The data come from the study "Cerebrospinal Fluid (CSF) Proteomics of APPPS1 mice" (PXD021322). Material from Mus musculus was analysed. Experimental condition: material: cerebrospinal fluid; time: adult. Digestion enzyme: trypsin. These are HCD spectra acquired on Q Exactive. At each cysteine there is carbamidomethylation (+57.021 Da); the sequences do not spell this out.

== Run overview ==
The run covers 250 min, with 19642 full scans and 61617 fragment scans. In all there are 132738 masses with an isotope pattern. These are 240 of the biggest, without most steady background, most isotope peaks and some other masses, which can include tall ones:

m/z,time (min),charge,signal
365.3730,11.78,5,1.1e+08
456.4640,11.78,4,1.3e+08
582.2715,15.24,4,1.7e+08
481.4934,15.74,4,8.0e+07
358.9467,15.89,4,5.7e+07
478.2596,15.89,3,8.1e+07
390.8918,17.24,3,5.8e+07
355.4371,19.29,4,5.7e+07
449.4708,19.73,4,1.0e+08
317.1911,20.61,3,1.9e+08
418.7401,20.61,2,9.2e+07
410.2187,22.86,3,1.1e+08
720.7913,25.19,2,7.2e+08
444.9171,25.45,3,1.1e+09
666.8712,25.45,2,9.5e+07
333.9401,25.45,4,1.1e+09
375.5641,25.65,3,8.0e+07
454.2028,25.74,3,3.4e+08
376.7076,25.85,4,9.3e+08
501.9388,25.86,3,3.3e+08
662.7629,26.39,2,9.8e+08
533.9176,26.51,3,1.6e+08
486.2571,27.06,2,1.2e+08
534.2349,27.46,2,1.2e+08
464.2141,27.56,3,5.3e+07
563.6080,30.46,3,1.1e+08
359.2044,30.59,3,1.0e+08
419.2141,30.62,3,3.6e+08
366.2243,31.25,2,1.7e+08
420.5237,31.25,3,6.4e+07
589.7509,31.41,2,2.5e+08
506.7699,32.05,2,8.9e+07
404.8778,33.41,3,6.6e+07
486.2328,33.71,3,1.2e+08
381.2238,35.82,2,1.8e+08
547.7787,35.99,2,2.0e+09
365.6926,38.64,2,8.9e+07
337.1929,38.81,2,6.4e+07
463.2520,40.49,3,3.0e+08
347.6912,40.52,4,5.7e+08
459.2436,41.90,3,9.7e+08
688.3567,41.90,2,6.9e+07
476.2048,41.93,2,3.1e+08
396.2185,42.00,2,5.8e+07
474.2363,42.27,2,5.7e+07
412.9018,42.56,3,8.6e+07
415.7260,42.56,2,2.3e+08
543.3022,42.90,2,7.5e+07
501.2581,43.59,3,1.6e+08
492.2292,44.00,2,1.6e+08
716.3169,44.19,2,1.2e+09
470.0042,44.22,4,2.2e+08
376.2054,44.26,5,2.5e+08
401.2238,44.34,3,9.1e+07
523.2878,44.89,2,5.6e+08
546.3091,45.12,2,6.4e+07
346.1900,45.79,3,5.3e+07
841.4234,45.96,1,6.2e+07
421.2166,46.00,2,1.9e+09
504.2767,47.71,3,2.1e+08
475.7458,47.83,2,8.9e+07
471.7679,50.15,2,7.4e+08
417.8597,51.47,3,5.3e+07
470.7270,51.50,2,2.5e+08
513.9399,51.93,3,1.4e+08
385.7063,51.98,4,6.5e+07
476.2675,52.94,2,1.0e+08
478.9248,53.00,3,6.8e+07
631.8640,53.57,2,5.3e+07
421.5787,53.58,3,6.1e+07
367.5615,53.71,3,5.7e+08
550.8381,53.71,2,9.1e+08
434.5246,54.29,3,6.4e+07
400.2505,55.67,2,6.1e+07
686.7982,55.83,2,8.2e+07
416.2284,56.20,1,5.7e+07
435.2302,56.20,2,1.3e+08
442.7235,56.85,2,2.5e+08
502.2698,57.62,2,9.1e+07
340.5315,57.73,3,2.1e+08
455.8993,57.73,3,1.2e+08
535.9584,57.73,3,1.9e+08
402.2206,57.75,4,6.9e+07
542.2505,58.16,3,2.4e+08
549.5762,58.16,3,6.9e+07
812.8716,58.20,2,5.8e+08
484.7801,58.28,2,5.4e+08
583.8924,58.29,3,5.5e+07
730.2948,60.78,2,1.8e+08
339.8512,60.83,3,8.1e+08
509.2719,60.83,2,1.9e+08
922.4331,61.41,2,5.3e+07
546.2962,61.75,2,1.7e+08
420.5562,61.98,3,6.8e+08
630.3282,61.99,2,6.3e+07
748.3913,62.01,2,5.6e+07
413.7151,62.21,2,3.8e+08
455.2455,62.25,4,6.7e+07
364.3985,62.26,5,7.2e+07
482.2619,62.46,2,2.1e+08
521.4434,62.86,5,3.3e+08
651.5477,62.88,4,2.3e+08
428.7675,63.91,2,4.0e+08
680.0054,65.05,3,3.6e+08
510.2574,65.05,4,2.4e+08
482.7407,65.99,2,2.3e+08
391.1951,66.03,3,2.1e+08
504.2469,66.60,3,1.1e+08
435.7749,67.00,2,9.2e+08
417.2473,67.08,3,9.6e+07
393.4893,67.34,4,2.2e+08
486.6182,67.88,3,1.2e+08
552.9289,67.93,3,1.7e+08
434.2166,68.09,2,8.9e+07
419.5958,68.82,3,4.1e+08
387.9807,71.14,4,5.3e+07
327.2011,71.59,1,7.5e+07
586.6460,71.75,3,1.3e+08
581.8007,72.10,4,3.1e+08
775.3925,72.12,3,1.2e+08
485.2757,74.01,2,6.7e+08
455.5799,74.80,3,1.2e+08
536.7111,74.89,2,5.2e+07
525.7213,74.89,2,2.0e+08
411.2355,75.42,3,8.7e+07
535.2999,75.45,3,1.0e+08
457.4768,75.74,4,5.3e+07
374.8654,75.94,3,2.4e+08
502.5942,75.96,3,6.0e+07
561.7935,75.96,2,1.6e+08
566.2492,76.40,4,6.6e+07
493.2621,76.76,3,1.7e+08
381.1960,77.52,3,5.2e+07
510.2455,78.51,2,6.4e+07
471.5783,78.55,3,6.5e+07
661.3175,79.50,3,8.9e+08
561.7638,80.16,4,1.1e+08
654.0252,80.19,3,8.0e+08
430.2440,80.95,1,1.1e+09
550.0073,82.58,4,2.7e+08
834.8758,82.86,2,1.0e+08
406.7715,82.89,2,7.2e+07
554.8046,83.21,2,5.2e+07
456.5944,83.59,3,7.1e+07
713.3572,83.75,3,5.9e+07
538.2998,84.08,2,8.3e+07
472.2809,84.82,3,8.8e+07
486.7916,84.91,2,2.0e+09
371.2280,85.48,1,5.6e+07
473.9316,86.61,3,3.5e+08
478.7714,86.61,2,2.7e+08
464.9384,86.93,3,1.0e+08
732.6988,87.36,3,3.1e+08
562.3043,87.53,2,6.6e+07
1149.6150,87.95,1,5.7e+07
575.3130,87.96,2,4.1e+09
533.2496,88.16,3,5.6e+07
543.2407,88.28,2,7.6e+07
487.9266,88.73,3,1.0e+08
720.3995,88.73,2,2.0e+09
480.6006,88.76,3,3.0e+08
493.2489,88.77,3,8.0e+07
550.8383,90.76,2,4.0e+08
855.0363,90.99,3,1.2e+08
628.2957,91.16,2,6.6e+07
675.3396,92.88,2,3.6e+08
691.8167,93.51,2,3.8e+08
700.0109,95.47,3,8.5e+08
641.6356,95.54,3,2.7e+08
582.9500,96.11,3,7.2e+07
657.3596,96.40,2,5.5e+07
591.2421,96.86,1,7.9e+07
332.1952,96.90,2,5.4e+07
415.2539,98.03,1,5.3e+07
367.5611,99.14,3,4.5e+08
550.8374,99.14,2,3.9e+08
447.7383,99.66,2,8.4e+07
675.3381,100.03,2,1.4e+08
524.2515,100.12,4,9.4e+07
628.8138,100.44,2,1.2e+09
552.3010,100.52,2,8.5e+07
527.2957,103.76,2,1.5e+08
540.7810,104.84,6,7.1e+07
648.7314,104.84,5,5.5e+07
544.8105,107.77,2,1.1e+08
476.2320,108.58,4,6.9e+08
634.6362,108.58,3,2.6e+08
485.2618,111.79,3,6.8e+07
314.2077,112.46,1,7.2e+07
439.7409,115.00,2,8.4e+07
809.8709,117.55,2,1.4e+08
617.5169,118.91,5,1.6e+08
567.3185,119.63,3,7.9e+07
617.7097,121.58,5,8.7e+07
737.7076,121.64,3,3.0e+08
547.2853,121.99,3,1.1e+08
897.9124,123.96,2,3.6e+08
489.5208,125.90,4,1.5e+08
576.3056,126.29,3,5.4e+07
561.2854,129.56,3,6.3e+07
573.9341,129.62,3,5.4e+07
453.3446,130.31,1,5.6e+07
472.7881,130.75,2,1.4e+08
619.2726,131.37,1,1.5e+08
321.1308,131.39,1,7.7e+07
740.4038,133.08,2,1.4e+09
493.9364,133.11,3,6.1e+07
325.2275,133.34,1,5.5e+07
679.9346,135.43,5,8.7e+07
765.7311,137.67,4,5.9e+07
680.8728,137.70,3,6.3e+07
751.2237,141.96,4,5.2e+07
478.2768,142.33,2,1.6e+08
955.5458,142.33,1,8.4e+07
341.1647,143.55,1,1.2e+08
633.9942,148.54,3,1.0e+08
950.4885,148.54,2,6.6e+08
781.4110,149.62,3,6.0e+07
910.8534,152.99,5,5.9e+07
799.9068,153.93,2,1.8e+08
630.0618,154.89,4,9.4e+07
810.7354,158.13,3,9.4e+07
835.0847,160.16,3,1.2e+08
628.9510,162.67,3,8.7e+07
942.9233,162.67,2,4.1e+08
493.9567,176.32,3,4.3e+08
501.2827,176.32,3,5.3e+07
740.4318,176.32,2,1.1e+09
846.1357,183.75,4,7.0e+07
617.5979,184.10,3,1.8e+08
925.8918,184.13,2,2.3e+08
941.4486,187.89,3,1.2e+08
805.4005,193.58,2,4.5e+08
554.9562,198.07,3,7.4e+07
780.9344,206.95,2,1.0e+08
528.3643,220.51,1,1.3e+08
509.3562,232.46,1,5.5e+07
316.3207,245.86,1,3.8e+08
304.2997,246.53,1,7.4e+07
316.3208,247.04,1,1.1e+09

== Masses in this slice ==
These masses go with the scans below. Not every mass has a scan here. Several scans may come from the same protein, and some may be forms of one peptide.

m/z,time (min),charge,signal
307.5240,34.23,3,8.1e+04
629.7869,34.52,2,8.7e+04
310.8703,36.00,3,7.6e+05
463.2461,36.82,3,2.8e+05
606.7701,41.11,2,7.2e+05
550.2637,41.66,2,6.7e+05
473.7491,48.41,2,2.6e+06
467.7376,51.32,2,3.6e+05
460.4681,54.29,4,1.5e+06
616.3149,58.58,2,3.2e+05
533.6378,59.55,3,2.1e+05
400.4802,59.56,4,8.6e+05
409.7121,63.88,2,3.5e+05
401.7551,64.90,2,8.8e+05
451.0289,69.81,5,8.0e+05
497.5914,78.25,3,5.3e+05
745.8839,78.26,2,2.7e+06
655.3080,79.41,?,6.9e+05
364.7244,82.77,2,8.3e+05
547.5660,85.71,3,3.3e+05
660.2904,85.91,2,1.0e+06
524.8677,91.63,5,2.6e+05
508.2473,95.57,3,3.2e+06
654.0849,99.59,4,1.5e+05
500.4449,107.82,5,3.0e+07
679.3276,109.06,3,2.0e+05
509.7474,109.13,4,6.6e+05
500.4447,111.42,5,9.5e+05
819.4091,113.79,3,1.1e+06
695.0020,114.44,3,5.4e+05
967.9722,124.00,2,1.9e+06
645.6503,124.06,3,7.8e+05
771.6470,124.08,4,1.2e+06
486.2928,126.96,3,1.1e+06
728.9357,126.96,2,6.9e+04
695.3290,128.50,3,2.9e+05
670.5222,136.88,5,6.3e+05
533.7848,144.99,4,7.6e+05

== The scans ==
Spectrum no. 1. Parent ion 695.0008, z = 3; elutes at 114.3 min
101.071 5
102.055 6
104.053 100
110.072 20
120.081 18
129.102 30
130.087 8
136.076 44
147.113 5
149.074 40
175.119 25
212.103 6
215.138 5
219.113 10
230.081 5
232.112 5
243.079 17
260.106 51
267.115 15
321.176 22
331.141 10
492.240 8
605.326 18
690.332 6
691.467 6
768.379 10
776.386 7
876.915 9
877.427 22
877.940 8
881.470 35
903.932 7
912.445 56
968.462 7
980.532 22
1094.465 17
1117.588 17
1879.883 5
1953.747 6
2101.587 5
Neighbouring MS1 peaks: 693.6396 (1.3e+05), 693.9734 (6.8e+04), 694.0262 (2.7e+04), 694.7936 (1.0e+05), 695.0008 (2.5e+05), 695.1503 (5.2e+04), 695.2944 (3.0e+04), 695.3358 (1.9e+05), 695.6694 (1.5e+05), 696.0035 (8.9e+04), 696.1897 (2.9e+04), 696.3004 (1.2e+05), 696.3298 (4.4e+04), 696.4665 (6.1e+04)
Identified fragments:
imm. Q 101.071
imm. E 102.055
imm. M 104.053
imm. H 110.072
imm. F 120.081
imm. Y 136.076
y1 175.119
internal-LT 215.138
a2 232.112
b2-NH3 243.079
b2 260.106
b3 331.141
y4 492.240
y5 605.326
y6 768.379
y13++ 776.386
y15++ 876.915
y7 881.470
y16-NH3++ 903.932
y16++ 912.445
y8 980.532
y9 1117.588
Putative peptide: MQASNGETFHVLYLTTDR
Assignment confidence: 99%
Runners-up: none found

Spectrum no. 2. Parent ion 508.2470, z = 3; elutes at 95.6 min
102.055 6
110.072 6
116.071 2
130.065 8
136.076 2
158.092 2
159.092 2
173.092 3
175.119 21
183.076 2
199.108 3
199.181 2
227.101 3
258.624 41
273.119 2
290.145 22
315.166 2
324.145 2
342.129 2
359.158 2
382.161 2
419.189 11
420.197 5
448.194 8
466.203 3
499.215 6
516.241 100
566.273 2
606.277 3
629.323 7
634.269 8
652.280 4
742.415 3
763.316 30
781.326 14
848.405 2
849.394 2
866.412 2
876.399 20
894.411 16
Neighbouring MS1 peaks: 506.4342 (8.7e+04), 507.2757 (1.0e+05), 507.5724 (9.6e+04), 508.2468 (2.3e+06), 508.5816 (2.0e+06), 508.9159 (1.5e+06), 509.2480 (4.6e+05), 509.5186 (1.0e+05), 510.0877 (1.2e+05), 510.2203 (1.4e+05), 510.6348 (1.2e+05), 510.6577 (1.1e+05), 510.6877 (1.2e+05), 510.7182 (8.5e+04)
Identified fragments:
a1 102.055
imm. H 110.072
y1-NH3 158.092
imm. W 159.092
a2 173.092
y1 175.119
b2-H2O 183.076
internal-PE-CO 199.108
internal-PE 227.101
y4++ 258.624
y2-NH3 273.119
y2 290.145
y5++ 315.166
internal-HW 324.145
internal-PED 342.129
b6-H2O++ 382.161
y3 419.189
b4-H2O 448.194
b4 466.203
y4-NH3 499.215
y4 516.241
internal-HWEL 566.273
y5 629.323
b5-H2O 634.269
b5 652.280
y6 742.415
b6-H2O 763.316
b6 781.326
a7 866.412
b7-H2O 876.399
b7 894.411
Putative peptide: EAQHWELLPEDR
Assignment confidence: 99%
Runners-up: none found

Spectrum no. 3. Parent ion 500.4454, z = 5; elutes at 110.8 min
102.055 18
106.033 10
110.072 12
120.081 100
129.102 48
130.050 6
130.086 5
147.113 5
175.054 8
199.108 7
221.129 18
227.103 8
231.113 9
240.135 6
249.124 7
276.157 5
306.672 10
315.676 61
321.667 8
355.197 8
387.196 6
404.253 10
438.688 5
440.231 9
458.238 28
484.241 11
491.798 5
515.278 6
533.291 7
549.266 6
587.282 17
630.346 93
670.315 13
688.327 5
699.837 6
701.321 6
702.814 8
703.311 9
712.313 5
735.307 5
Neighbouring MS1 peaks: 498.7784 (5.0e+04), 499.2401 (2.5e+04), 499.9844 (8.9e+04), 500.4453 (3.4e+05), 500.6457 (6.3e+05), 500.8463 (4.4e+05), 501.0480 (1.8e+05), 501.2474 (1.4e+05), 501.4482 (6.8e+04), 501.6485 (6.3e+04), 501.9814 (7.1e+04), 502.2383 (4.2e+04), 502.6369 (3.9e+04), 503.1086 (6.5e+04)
Identified fragments: no ion series assigned
Putative peptide: not identified

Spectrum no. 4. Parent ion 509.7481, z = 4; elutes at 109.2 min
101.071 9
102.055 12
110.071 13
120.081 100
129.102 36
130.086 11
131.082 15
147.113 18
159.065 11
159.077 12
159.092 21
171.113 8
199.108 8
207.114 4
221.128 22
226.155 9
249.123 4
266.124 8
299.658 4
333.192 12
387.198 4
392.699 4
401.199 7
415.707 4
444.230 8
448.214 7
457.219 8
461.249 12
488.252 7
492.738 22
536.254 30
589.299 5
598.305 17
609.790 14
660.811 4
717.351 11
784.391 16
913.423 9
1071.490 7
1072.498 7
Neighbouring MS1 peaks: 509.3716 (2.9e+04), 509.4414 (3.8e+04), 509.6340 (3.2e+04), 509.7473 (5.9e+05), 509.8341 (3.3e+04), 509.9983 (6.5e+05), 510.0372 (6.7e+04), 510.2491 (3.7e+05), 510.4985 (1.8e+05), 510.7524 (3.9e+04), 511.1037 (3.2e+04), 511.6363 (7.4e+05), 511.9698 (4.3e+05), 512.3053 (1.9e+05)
Identified fragments:
imm. Q 101.071
imm. E 102.055
imm. H 110.071
imm. F 120.081
y1-H2O 129.102
y1-NH3 130.086
internal-SA-CO 131.082
y1 147.113
internal-SA 159.077
imm. W 159.092
a2 171.113
b2 199.108
internal-TF-CO 221.128
internal-PK 226.155
internal-TF 249.123
internal-HQ 266.124
y4++ 299.658
y2 333.192
y5++ 392.699
b7-NH3++ 401.199
y3-NH3 444.230
y6-H2O++ 448.214
y6++ 457.219
y3 461.249
internal-PKFD 488.252
y7++ 492.738
y8++ 536.254
b5 589.299
y4 598.305
y9++ 609.790
b6 717.351
y5 784.391
y6 913.423
y8 1071.490
y8 isotope 1072.498
Putative peptide: TPKFDQTFSAEWHQWK
Assignment confidence: 99%
Runners-up: none found

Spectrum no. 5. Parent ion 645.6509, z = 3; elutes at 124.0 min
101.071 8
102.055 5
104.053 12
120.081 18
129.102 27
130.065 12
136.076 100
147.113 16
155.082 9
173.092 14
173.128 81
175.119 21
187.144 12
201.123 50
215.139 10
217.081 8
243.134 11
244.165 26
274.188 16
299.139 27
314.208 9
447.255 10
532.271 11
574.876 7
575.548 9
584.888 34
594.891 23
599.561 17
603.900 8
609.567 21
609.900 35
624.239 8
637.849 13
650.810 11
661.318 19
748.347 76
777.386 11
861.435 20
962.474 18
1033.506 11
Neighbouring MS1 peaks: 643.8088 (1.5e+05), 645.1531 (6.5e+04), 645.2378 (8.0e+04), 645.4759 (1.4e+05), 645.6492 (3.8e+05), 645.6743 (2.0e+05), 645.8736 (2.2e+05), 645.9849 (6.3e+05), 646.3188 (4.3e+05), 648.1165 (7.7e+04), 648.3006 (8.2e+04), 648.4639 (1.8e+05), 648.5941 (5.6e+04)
Identified fragments:
imm. E 102.055
imm. M 104.053
internal-PG 155.082
internal-AT 173.092
a2 173.128
y1 175.119
internal-TL-CO 187.144
b2 201.123
internal-TL 215.139
internal-ES 217.081
internal-LE 243.134
y2 274.188
b3 314.208
y4 532.271
y12-H2O++ 650.810
y5 661.318
y6 748.347
y7 861.435
y8 962.474
y9 1033.506
Putative peptide: SILESSPGMATLSEEEVR
Assignment confidence: 99%
Runners-up: none found

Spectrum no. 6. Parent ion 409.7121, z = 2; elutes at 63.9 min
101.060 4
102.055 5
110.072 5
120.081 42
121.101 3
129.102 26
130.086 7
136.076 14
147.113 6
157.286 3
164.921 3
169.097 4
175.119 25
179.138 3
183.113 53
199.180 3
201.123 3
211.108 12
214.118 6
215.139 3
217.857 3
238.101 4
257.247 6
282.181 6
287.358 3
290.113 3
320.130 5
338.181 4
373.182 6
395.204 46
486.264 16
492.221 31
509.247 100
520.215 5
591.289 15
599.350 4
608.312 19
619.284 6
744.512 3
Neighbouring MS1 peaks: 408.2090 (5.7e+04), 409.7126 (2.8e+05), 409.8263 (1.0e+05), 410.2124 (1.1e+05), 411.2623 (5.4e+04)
Identified fragments:
imm. Y 136.076
y1 175.119
a2 183.113
b2 211.108
internal-VN 214.118
a3 282.181
y2 338.181
y3 395.204
y4-NH3 492.221
y4 509.247
y5-NH3 591.289
y5 608.312
Putative peptide: (-17.03)-QVVNGYR
Assignment confidence: 99%
Runners-up: none found

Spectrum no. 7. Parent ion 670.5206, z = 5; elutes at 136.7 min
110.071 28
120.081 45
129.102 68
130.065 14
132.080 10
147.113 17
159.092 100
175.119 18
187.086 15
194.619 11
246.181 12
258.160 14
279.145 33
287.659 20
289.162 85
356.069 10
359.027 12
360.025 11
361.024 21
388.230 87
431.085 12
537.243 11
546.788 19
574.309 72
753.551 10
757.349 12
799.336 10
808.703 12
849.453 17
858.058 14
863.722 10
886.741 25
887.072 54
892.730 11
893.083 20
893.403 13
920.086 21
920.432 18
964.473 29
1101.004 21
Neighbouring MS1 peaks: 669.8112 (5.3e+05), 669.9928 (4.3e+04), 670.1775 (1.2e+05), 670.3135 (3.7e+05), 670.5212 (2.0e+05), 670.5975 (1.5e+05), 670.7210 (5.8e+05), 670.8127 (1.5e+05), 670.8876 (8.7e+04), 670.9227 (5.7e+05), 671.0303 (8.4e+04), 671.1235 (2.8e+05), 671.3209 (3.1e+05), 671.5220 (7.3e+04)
Identified fragments:
imm. H 110.071
imm. F 120.081
imm. W 159.092
y1 175.119
y4++ 194.619
y5-NH3++ 279.145
y5++ 287.659
y3 289.162
y4 388.230
b5 537.243
y5 574.309
b7 799.336
b19++ 1101.004
Putative peptide: GQDHVDFSQPEPHTVLFHEPGSFSVWVGGR
Assignment confidence: 90%
Runners-up: none found

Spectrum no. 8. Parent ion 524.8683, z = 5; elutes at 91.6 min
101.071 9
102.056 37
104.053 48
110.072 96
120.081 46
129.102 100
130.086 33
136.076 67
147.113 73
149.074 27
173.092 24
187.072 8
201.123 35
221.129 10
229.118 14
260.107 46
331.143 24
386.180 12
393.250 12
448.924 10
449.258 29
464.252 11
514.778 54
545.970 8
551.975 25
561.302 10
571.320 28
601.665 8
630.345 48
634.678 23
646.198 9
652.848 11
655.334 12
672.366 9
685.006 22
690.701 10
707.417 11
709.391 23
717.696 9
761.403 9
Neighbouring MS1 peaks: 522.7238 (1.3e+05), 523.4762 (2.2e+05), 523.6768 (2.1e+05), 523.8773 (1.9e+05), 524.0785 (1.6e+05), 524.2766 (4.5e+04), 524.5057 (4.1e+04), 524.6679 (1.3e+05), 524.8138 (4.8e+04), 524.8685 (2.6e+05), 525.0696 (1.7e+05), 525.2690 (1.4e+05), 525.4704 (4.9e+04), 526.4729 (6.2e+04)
Identified fragments:
imm. Q 101.071
imm. E 102.056
imm. M 104.053
imm. H 110.072
imm. F 120.081
y1-H2O 129.102
y1-NH3 130.086
imm. Y 136.076
y1 147.113
internal-GE 187.072
b2 260.107
b3 331.143
internal-TFH 386.180
y8++ 464.252
y9++ 514.778
y14+++ 551.975
y10++ 571.320
y16+++ 634.678
y11++ 652.848
y12++ 709.391
Putative peptide: MQASNGETFHVLYLTTDRGTIHK via the M+1 peak
Assignment confidence: 85%
Runners-up: MQASN(+0.98)GETFHVLYLTTDRGTIHK, probability 5%
Deamidation and a 13C precursor both add about 1 Da.

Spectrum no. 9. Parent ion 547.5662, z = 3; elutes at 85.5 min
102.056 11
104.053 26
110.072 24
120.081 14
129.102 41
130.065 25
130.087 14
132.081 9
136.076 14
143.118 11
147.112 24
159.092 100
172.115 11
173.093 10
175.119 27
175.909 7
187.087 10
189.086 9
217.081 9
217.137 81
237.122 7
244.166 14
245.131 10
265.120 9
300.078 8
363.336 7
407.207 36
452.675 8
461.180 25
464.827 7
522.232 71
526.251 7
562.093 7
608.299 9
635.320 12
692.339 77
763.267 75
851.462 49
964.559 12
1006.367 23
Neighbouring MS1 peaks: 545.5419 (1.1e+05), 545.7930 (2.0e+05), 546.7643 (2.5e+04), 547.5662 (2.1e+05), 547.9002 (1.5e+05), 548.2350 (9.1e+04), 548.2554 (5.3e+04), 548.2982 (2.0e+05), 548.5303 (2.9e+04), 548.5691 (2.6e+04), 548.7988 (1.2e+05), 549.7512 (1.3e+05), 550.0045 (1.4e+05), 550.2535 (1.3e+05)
Identified fragments:
imm. E 102.056
imm. M 104.053
imm. W 159.092
y1 175.119
a2 189.086
b2 217.081
y3 407.207
y4 522.232
y5 635.320
y6 692.339
b6 763.267
b8 1006.367
Putative peptide: SERCDDWGLDTMR
Assignment confidence: 99%
Runners-up: none found

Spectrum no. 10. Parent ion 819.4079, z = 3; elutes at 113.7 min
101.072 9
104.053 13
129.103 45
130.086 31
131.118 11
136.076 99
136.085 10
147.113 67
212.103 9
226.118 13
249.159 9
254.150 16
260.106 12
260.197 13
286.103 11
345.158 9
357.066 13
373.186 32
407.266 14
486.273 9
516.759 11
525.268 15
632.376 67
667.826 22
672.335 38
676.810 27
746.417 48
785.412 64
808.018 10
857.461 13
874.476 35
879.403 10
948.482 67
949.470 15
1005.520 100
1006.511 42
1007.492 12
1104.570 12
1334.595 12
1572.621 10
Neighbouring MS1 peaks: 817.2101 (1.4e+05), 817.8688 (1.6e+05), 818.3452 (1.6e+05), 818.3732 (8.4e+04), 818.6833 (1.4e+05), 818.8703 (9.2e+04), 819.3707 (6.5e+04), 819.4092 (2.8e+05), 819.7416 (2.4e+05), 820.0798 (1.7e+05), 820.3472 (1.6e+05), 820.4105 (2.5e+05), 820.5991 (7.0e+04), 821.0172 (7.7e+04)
Identified fragments:
imm. Q 101.072
imm. M 104.053
y1-H2O 129.103
y1-NH3 130.086
imm. Y 136.076
y1 147.113
internal-NP 212.103
internal-PQ 226.118
internal-MQ 260.106
y2 260.197
internal-PQF 373.186
y3 407.266
internal-PQFI 486.273
b9-NH3++ 516.759
b9++ 525.268
y5 632.376
b12-H2O++ 667.826
b6 672.335
b12++ 676.810
y6 746.417
b7 785.412
y7-NH3 857.461
y7 874.476
b8 948.482
y8 1005.520
y9 1104.570
Putative peptide: IRGESELYTSDTVMQNPQFIK
Assignment confidence: 99%
Runners-up: none found

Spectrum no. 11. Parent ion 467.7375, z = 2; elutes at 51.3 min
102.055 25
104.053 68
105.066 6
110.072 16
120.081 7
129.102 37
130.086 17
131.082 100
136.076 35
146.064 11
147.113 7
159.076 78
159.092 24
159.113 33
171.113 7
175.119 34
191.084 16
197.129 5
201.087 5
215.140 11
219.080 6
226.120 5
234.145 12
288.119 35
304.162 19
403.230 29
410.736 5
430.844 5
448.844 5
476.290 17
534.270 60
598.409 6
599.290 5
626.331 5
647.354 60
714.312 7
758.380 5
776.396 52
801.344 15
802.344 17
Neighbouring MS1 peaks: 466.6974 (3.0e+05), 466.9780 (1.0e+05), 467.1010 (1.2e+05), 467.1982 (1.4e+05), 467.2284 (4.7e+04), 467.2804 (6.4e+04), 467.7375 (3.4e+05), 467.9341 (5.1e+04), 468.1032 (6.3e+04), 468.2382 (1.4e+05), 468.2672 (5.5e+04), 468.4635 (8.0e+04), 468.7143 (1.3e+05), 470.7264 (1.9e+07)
Identified fragments:
imm. E 102.055
imm. M 104.053
a2 131.082
b2 159.076
y1 175.119
internal-AE 201.087
b3 288.119
y2 304.162
y3 403.230
y4 534.270
y5 647.354
y6-H2O 758.380
y6 776.396
Putative peptide: SAELMVER
Assignment confidence: 99%
Runners-up: none found

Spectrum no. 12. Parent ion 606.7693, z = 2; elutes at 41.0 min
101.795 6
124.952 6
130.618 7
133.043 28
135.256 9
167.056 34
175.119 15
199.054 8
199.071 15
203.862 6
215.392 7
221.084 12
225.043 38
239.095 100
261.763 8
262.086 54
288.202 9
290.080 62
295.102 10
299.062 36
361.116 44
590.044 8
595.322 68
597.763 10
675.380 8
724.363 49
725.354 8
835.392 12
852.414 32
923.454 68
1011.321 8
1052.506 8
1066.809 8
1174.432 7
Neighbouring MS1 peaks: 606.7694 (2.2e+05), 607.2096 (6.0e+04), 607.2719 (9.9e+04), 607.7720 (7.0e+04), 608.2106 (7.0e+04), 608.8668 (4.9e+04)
Identified fragments:
a1 133.043
y1 175.119
a2 262.086
y2 288.202
b2 290.080
b3 361.116
y5 595.322
p-H2O++ 597.763
y6 724.363
y7-NH3 835.392
y7 852.414
y8 923.454
y9 1052.506
Putative peptide: CEAQEGSYLR
Assignment confidence: 99%
Runners-up: none found

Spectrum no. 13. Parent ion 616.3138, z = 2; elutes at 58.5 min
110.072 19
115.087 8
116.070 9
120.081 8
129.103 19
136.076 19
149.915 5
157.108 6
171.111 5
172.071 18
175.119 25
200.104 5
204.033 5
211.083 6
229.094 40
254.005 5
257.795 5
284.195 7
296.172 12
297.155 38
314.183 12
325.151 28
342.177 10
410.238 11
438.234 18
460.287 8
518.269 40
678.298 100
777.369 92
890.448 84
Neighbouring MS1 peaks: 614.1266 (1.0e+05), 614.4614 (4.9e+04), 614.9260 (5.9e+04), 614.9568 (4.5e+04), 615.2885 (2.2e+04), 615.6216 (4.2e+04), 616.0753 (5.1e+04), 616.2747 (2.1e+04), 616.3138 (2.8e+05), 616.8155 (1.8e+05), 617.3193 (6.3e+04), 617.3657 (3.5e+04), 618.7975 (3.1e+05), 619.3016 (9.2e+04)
Identified fragments:
y1-H2O 157.108
internal-GL 171.111
b2 172.071
y1 175.119
b3-H2O 211.083
b3 229.094
internal-GLL 284.195
a4 314.183
b4-NH3 325.151
b4 342.177
b5-NH3 438.234
y5 518.269
y6 678.298
y7 777.369
y8 890.448
Putative peptide: GNGLLVCGTNAR
Assignment confidence: 99%
Runners-up: none found

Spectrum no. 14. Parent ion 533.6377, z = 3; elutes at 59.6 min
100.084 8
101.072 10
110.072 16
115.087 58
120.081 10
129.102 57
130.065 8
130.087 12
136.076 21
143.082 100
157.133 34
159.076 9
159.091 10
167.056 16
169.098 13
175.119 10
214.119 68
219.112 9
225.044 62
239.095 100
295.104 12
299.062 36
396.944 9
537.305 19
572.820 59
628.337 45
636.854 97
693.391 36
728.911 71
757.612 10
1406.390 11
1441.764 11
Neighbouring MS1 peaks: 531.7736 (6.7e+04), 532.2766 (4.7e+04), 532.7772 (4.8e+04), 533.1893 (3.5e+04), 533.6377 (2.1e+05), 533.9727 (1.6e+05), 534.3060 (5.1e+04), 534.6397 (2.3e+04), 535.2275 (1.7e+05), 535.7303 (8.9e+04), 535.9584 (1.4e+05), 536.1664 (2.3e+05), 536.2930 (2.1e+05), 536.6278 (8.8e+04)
Identified fragments:
imm. Q 101.072
a2 115.087
y1-H2O 129.102
y1-NH3 130.087
b2 143.082
b3 214.119
y9++ 537.305
y10++ 572.820
y11-NH3++ 628.337
y11++ 636.854
y12++ 693.391
y13++ 728.911
Putative peptide: AAAIQAISLDADRRK
Assignment confidence: 90%
Runners-up: none found

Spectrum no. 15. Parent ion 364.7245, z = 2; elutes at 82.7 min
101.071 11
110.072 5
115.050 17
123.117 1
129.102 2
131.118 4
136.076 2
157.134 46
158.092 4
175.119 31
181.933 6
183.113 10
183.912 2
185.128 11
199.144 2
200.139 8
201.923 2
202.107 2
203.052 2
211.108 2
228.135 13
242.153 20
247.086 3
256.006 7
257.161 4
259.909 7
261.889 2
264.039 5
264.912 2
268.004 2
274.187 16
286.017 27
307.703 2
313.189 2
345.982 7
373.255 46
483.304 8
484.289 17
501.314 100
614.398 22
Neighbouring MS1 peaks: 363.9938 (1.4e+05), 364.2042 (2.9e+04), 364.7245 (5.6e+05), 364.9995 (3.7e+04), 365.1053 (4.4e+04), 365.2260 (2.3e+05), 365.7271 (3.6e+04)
Identified fragments:
y1-NH3 158.092
y1 175.119
a2 200.139
b2-NH3 211.108
b2 228.135
a3 257.161
y2 274.187
y6++ 307.703
y5-NH3 484.289
y5 501.314
y6 614.398
Putative peptide: NIGIGVR
Assignment confidence: 55%
Runners-up: none found

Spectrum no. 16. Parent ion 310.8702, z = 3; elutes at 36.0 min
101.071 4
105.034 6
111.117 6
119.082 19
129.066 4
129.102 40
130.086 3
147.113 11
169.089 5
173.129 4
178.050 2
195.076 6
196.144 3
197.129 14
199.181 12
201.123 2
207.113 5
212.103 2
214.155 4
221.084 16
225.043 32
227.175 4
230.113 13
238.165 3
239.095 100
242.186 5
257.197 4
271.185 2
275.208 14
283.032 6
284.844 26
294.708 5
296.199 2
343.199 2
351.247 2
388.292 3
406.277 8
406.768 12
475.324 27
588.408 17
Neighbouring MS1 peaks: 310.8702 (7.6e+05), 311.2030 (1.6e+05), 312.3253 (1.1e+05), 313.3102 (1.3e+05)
Identified fragments:
imm. Q 101.071
y1-H2O 129.102
y1-NH3 130.086
y1 147.113
b2-H2O 212.103
b2 230.113
y4++ 238.165
y2-H2O 257.197
y2 275.208
y5++ 294.708
b3 343.199
y6++ 351.247
y3 388.292
y7-H2O++ 406.277
y7-NH3++ 406.768
y4 475.324
y5 588.408
Putative peptide: TQILSIKK
Assignment confidence: 99%
Runners-up: none found

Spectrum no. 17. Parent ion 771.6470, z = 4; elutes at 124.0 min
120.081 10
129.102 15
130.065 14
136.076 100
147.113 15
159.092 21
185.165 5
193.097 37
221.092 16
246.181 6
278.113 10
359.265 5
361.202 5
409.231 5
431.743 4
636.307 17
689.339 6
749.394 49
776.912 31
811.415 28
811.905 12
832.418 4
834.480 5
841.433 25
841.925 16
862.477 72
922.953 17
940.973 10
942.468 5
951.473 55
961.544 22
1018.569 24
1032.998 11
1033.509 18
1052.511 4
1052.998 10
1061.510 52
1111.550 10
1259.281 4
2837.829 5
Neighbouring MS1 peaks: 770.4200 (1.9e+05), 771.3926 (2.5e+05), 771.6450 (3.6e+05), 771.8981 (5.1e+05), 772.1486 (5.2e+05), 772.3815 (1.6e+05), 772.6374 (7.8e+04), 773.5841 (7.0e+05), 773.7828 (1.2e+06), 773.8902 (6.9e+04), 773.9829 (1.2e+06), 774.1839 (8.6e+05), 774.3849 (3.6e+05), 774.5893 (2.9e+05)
Identified fragments:
y1-H2O 129.102
imm. Y 136.076
y1 147.113
imm. W 159.092
internal-GY-CO 193.097
internal-GY 221.092
y2 246.181
internal-GYG 278.113
y3 359.265
b8++ 431.743
b6 636.307
b7 749.394
y13++ 776.912
y14-H2O++ 832.418
a8 834.480
y14++ 841.433
b8 862.477
y16-H2O++ 942.468
y16++ 951.473
b9 961.544
b10 1018.569
y17++ 1032.998
y17++ isotope 1033.509
y18-H2O++ 1052.511
y18-NH3++ 1052.998
y18++ 1061.510
Putative peptide: NLDHGVLLVGYGYEGTDSNKNKYWLVK via the M+1 peak
Assignment confidence: 90%
Runners-up: none found

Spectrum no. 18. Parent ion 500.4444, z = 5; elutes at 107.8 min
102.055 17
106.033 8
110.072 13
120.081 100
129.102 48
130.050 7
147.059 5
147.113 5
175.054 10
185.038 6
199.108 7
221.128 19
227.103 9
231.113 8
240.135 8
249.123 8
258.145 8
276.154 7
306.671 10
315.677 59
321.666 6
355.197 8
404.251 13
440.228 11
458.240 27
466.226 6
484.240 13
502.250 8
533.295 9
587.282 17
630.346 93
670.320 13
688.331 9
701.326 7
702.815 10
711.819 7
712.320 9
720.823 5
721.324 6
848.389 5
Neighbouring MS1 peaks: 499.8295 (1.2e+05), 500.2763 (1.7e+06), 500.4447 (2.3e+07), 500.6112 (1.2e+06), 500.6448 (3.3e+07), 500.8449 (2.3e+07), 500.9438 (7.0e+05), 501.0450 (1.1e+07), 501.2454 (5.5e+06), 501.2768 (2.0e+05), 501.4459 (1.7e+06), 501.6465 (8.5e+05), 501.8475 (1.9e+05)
Identified fragments: no ion series assigned
Putative peptide: unidentified

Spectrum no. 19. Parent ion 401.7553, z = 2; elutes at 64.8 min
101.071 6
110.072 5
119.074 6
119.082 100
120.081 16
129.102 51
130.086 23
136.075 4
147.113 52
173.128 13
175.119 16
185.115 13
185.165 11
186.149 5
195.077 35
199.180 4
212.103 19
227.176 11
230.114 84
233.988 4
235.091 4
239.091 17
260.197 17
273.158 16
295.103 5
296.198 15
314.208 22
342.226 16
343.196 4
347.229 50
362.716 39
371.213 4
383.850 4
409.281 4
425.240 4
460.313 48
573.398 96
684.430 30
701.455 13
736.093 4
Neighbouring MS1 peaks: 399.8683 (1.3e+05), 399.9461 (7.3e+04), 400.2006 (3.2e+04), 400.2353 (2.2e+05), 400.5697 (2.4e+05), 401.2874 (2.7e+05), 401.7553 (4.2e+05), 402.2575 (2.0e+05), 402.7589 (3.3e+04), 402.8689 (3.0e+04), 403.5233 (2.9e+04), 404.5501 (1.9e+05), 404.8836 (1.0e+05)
Relative to scan 16, this peptide measures about 128.09 Da lighter. Shared peaks include scan 16's b2, b3 and y1. Shifted by that mass: that scan's y3 to 260.197 (y2 here), y4 to 347.229 (y3 here), y5 to 460.313 (y4 here).
Identified fragments:
imm. Q 101.071
y1-H2O 129.102
y1-NH3 130.086
y1 147.113
internal-IL-CO 199.180
b2-H2O 212.103
internal-IL 227.176
b2 230.114
y2 260.197
internal-ILS-H2O 296.198
internal-ILS 314.208
y6-H2O++ 342.226
b3 343.196
y3 347.229
y4 460.313
y5 573.398
y6-NH3 684.430
y6 701.455
Putative peptide: TQILSIK
Assignment confidence: 99%
Runners-up: none found

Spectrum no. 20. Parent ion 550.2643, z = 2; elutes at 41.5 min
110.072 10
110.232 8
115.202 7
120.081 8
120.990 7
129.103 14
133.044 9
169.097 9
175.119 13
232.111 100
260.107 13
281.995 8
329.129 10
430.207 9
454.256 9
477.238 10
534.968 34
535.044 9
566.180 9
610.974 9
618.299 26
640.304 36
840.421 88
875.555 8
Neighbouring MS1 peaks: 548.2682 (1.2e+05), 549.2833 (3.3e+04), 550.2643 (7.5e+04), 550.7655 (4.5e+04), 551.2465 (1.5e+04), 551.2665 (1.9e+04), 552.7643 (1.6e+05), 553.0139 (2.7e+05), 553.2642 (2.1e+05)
Identified fragments:
a1 133.044
y1 175.119
a2 232.111
b2 260.107
b3-H2O 329.129
y4 477.238
y5 640.304
y7 840.421
Putative peptide: CVSIYSSQR
Assignment confidence: 99%
Runners-up: none found

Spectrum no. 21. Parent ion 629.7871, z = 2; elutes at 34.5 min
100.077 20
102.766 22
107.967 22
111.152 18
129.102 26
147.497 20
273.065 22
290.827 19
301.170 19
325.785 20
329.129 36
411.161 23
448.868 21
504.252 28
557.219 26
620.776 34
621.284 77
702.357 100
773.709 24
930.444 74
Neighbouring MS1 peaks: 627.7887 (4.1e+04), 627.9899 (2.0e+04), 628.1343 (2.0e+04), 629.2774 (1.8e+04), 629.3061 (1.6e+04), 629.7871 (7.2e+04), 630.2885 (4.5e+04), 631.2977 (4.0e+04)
Identified fragments:
b3 329.129
y4 504.252
b6 557.219
p-H2O++ 620.776
p-NH3++ 621.284
y6 702.357
y9 930.444
Putative peptide: CPAGGNPTPTMR
Assignment confidence: 90%
Runners-up: none found

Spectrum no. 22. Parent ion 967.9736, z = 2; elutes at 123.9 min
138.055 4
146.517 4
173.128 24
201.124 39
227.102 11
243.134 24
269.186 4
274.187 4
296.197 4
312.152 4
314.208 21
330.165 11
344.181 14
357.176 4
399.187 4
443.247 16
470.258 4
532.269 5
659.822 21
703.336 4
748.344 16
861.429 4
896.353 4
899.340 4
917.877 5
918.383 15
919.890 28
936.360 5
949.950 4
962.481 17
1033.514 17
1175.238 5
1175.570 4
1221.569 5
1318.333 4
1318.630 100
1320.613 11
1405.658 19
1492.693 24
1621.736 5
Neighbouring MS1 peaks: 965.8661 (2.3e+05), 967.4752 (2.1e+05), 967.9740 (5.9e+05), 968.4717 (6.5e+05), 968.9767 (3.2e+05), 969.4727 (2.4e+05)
The same neutral mass as scan 5, in a different charge state and at about the same time. Shared peaks include scan 5's b2, b3, y2, y4, y6, y7, y8 and y9.
Identified fragments:
a2 173.128
b2 201.124
internal-LE 243.134
y2 274.187
b3-H2O 296.197
internal-LES-H2O 312.152
b3 314.208
internal-LES 330.165
b4 443.247
y4 532.269
y12++ 659.822
y13++ 703.336
y6 748.344
y7 861.429
y8 962.481
y9 1033.514
y11 1221.569
y12 1318.630
y13 1405.658
y14 1492.693
y15 1621.736
Putative peptide: SILESSPGMATLSEEEVR
Assignment confidence: 99%
Runners-up: none found

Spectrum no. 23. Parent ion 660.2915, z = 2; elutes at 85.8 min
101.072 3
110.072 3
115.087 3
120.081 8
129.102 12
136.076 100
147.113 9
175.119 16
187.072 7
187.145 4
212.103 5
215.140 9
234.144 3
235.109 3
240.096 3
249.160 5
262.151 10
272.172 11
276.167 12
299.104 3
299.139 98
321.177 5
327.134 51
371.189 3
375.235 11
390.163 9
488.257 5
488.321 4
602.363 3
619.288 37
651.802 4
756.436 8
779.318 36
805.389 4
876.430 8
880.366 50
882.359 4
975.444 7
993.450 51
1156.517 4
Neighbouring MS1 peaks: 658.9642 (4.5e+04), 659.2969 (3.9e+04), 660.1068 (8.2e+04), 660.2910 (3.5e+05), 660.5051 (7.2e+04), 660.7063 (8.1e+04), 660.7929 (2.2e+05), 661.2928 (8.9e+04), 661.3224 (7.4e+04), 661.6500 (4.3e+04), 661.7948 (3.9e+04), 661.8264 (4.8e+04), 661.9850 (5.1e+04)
Identified fragments:
imm. Y 136.076
y1 175.119
internal-LT-CO 187.145
internal-LT 215.140
y2 262.151
a2 299.139
b2 327.134
y6++ 390.163
y5 619.288
y6 779.318
y7 880.366
y8-H2O 975.444
y8 993.450
y9 1156.517
Putative peptide: YYLTCPMESR
Assignment confidence: 99%
Runners-up: none found

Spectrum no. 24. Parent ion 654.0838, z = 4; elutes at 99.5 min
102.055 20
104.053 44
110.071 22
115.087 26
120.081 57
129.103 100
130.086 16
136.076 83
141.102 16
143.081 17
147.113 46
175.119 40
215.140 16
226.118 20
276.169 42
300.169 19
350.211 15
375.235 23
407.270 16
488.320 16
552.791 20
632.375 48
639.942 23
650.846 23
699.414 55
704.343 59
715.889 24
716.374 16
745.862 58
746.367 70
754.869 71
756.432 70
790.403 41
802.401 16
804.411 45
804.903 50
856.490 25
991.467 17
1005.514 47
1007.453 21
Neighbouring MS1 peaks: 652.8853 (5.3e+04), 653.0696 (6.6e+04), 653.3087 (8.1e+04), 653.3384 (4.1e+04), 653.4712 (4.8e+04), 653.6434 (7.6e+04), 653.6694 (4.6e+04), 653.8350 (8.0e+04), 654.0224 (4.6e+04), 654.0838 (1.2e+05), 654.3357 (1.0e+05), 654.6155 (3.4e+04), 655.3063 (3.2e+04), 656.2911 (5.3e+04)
Relative to scan 10, the neutral mass is about 157.10 Da heavier. Recurring here: scan 10's y1, y3 and y5.
Identified fragments:
imm. E 102.055
imm. M 104.053
imm. F 120.081
y1-H2O 129.103
y1-NH3 130.086
imm. Y 136.076
y1 147.113
internal-PQ 226.118
y3 407.270
b9++ 552.791
y5 632.375
b12++ 704.343
b13-H2O++ 745.862
b13-NH3++ 746.367
b13++ 754.869
b14++ 804.411
b17++ 991.467
Putative peptide: RIRGESELYTSDTVMQN(+0.98)PQFIK
Assignment confidence: 70%
Runners-up: RIRGESELYTSDTVMQ(+0.98)NPQFIK, probability 15%

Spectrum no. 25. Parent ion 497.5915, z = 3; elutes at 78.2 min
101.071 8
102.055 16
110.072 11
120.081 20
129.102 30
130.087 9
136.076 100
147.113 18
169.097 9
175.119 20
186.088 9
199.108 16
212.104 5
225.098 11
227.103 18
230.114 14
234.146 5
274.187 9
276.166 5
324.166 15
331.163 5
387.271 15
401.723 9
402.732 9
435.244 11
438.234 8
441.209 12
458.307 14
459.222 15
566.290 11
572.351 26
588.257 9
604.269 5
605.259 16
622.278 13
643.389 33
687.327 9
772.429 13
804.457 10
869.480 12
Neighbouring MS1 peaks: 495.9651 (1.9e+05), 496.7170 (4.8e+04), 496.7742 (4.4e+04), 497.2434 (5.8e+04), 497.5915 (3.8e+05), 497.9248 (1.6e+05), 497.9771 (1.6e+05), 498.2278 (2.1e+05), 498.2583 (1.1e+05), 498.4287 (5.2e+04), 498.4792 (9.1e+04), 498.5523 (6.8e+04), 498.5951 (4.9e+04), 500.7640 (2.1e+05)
Identified fragments:
a1 101.071
imm. E 102.055
imm. Y 136.076
y1 175.119
internal-AN 186.088
internal-PE-CO 199.108
b2-H2O 212.104
internal-PE 227.103
b2 230.114
y2 274.187
b3 331.163
y3 387.271
y8++ 435.244
b4-H2O 441.209
y4 458.307
b4 459.222
y5 572.351
b5-H2O 604.269
b5-NH3 605.259
b5 622.278
y6 643.389
y7 772.429
y8 869.480
Putative peptide: QTTQYPEANALVR
Assignment confidence: 99%
Runners-up: none found
Probable second peptide in the scan: KDESQVPAVVGFSK, 3+, precursor 497.60. Ions: y1 147.113, y2 234.146, y4 438.234, b5 588.257, b6 687.327, y8 804.457

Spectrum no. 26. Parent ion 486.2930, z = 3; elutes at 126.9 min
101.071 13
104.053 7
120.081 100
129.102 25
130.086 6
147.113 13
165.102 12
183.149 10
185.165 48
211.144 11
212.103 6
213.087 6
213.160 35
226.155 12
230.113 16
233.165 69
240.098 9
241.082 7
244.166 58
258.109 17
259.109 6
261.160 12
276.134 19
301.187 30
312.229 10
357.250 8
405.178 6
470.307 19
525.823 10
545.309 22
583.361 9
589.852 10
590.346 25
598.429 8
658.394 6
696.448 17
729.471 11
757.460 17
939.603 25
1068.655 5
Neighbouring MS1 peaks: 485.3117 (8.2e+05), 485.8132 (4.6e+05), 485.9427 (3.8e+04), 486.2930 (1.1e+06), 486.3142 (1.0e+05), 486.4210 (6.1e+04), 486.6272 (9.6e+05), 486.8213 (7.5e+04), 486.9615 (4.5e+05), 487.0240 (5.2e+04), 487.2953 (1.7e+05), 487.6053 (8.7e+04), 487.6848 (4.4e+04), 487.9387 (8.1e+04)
Identified fragments:
imm. Q 101.071
imm. M 104.053
imm. F 120.081
y1-H2O 129.102
y1-NH3 130.086
y1 147.113
internal-PL-CO 183.149
internal-PL 211.144
y2-H2O 226.155
internal-QE-CO 230.113
a2 233.165
internal-QE-H2O 240.098
y2 244.166
internal-QE 258.109
b2 261.160
internal-FQ 276.134
y3 357.250
internal-FQE 405.178
y8++ 470.307
y9-H2O++ 525.823
internal-PLMLK 583.361
y10-H2O++ 589.852
y10-NH3++ 590.346
y5 598.429
internal-PLMLKI 696.448
y6 729.471
y8 939.603
y9 1068.655
Putative peptide: LFQEPLMLKIPK
Assignment confidence: 99%
Runners-up: none found
Probable second peptide in the scan: LVVLPFPGK, 2+, precursor 485.31. Ions: b2 213.160, y3 301.187, b3 312.229, y5 545.309, y6 658.394, y7 757.460

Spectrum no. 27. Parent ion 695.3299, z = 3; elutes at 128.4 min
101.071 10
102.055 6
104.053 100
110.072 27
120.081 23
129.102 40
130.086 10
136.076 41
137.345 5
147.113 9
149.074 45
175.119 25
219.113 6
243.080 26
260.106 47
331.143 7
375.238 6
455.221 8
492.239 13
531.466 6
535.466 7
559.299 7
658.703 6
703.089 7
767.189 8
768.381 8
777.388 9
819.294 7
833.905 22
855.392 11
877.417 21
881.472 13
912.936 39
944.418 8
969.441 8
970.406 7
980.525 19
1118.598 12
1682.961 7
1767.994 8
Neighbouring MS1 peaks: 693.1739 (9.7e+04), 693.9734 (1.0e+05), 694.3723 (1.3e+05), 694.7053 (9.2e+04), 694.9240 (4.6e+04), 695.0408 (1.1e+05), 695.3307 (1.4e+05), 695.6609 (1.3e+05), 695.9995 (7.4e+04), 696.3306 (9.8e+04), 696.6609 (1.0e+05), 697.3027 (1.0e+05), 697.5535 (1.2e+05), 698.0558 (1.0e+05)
Compared with scan 1, the neutral mass is about 0.99 Da heavier. The peaks in common include scan 1's b2, b3, y1, y4, y6, y7 and y8. Shifted by that mass, divided by the ion's charge: scan 1's y15++ to 877.417, y16++ to 912.936.
Identified fragments:
imm. Q 101.071
imm. E 102.055
imm. M 104.053
imm. H 110.072
imm. F 120.081
imm. Y 136.076
y1 175.119
b2-NH3 243.080
b2 260.106
b3 331.143
y4 492.239
y9++ 559.299
y6 768.381
y14++ 833.905
y15++ 877.417
y7 881.472
y16++ 912.936
y8 980.525
Putative peptide: MQASN(+0.98)GETFHVLYLTTDR
Assignment confidence: 90%
Runners-up: none found

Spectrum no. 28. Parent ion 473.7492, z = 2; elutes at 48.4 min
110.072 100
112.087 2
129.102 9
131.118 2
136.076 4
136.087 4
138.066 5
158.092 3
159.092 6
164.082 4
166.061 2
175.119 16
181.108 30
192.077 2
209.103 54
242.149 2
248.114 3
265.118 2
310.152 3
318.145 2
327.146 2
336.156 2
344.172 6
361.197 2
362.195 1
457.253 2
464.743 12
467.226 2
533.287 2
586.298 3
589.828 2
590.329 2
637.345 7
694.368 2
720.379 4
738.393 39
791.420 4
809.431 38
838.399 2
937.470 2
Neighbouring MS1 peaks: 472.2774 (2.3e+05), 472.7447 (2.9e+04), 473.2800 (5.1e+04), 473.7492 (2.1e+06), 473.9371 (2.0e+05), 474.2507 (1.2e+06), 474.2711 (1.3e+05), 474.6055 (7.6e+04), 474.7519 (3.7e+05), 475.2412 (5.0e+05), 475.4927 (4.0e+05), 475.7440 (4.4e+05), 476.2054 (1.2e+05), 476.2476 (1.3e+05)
Identified fragments:
imm. H 110.072
imm. R-NH3 112.087
imm. Y 136.076
y1-NH3 158.092
imm. W 159.092
y1 175.119
a2 181.108
b2 209.103
internal-TY 265.118
b3 310.152
internal-ATY-H2O 318.145
internal-ATY 336.156
y2-NH3 344.172
y2 361.197
y3-NH3 457.253
p-H2O++ 464.743
b5 586.298
y4 637.345
y5-H2O 720.379
y5 738.393
y6-H2O 791.420
y6 809.431
Putative peptide: HATYLWR
Assignment confidence: 99%
Runners-up: none found

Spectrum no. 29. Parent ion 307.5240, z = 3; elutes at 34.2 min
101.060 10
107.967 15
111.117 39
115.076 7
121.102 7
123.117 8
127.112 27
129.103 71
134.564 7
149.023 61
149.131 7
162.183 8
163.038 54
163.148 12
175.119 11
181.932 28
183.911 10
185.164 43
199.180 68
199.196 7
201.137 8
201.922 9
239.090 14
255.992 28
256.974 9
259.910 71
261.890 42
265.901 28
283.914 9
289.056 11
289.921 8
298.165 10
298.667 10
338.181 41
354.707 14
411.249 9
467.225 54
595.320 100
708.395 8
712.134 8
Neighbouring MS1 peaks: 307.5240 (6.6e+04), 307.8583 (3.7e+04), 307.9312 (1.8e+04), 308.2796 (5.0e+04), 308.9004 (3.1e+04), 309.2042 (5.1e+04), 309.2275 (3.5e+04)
Identified fragments:
y1 175.119
a2 185.164
y4++ 298.165
y2 338.181
y5++ 354.707
y6++ 411.249
y3 467.225
y4 595.320
y5 708.395
Putative peptide: VLLKEYR
Assignment confidence: 50%
Runners-up: VLIKEYR, probability 50%
I/L variants: identical fragment masses.

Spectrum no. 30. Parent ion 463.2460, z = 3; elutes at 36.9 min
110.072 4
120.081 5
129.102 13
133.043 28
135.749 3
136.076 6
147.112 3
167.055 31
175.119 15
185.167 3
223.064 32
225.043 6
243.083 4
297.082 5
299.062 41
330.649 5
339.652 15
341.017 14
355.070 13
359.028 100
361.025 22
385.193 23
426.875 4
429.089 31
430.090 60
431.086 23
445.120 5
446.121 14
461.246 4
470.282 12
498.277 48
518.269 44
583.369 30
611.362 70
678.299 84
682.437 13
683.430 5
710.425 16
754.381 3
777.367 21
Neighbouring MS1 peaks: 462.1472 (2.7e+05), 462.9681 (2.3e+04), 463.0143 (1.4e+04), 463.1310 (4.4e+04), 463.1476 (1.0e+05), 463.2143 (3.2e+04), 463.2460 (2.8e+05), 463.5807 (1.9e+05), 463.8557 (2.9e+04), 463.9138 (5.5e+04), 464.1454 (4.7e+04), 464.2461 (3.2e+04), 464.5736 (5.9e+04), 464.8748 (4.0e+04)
Against scan 13, the neutral mass is about 156.10 Da heavier. Shared peaks include that scan's y1, y5, y6 and y7. Moved by the same mass: scan 13's b3 to 385.193 (b4 here), b4 to 498.277 (b5 here).
Identified fragments:
imm. C(cam) 133.043
y1 175.119
y6-H2O++ 330.649
y6++ 339.652
b4 385.193
y4 461.246
a5 470.282
b5 498.277
y5 518.269
a6 583.369
b6 611.362
y6 678.299
a7 682.437
b7 710.425
y7 777.367
Putative peptide: RGNGLLVCGTNAR
Assignment confidence: 99%
Runners-up: none found

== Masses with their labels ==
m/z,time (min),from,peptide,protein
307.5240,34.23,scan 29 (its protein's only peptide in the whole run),VLLKEYR (I or L uncertain),Pitpna (rests on one peptide)
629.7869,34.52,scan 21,CPAGGNPTPTMR,Fgfr2
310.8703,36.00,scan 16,TQILSIKK,Il1rap
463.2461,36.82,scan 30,RGNGLLVCGTNAR,Sema7a
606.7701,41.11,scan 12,CEAQEGSYLR,Sema7a
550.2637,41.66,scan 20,CVSIYSSQR,Sema7a
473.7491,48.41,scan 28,HATYLWR,Sema7a
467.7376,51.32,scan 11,SAELMVER,C2
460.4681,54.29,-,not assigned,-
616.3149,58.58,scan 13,GNGLLVCGTNAR,Sema7a
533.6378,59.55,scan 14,AAAIQAISLDADRRK,Sema7a
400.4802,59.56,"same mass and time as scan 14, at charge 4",AAAIQAISLDADRRK,Sema7a
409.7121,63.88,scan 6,(-17.03)-QVVNGYR,Ctsl
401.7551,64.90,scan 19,TQILSIK,Il1rap
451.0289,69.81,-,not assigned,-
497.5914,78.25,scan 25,QTTQYPEANALVR,C1qc
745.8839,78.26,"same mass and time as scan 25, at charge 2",QTTQYPEANALVR,C1qc
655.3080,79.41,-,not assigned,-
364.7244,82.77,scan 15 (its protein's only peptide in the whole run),NIGIGVR (uncertain),"Mycbpap, if the peptide is right (rests on one peptide)"
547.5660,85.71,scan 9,SERCDDWGLDTMR,Il1rap
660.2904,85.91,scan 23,YYLTCPMESR,Sema7a
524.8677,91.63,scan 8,MQASNGETFHVLYLTTDRGTIHK via the M+1 peak,Sema7a
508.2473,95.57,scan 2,EAQHWELLPEDR,Sema7a
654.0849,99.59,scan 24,RIRGESELYTSDTVMQN(+0.98)PQFIK (uncertain),Sema7a
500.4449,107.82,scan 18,not assigned,-
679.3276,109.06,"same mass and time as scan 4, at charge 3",TPKFDQTFSAEWHQWK,Ctsl
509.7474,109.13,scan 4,TPKFDQTFSAEWHQWK,Ctsl
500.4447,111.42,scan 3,not assigned,-
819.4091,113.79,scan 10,IRGESELYTSDTVMQNPQFIK,Sema7a
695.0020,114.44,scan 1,MQASNGETFHVLYLTTDR,Sema7a
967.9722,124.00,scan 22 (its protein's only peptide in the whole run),SILESSPGMATLSEEEVR,Calca (rests on one peptide)
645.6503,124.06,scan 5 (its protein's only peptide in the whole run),SILESSPGMATLSEEEVR,Calca (rests on one peptide)
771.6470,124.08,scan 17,NLDHGVLLVGYGYEGTDSNKNKYWLVK via the M+1 peak,Ctsl
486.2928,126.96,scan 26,LFQEPLMLKIPK,Ctsl
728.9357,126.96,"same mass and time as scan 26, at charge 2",LFQEPLMLKIPK,Ctsl
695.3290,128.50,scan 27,MQASN(+0.98)GETFHVLYLTTDR,Sema7a
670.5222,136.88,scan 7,GQDHVDFSQPEPHTVLFHEPGSFSVWVGGR,Sema7a
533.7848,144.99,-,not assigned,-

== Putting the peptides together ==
- Scans 1, 2, 7, 8, 10, 12, 13, 14, 20, 23, 24, 27, 28 and 30: 13 peptides of Semaphorin-7A (Sema7a, Q9QUR8). These scans cover residues 60-89, 133-145, 203-224, 414-436, 460-474, 516-524, 560-576 and 611-632 of its 664 residues.
- Scans 4, 6, 17 and 26: 4 peptides of Procathepsin L (Ctsl, P06797). These scans cover residues 18-33, 90-96, 105-116 and 273-299 of its 334 residues.
- Scans 9, 16 and 19: 3 peptides of Interleukin-1 receptor accessory protein (Il1rap, Q61730). These scans cover residues 21-33 and 313-320 of its 570 residues.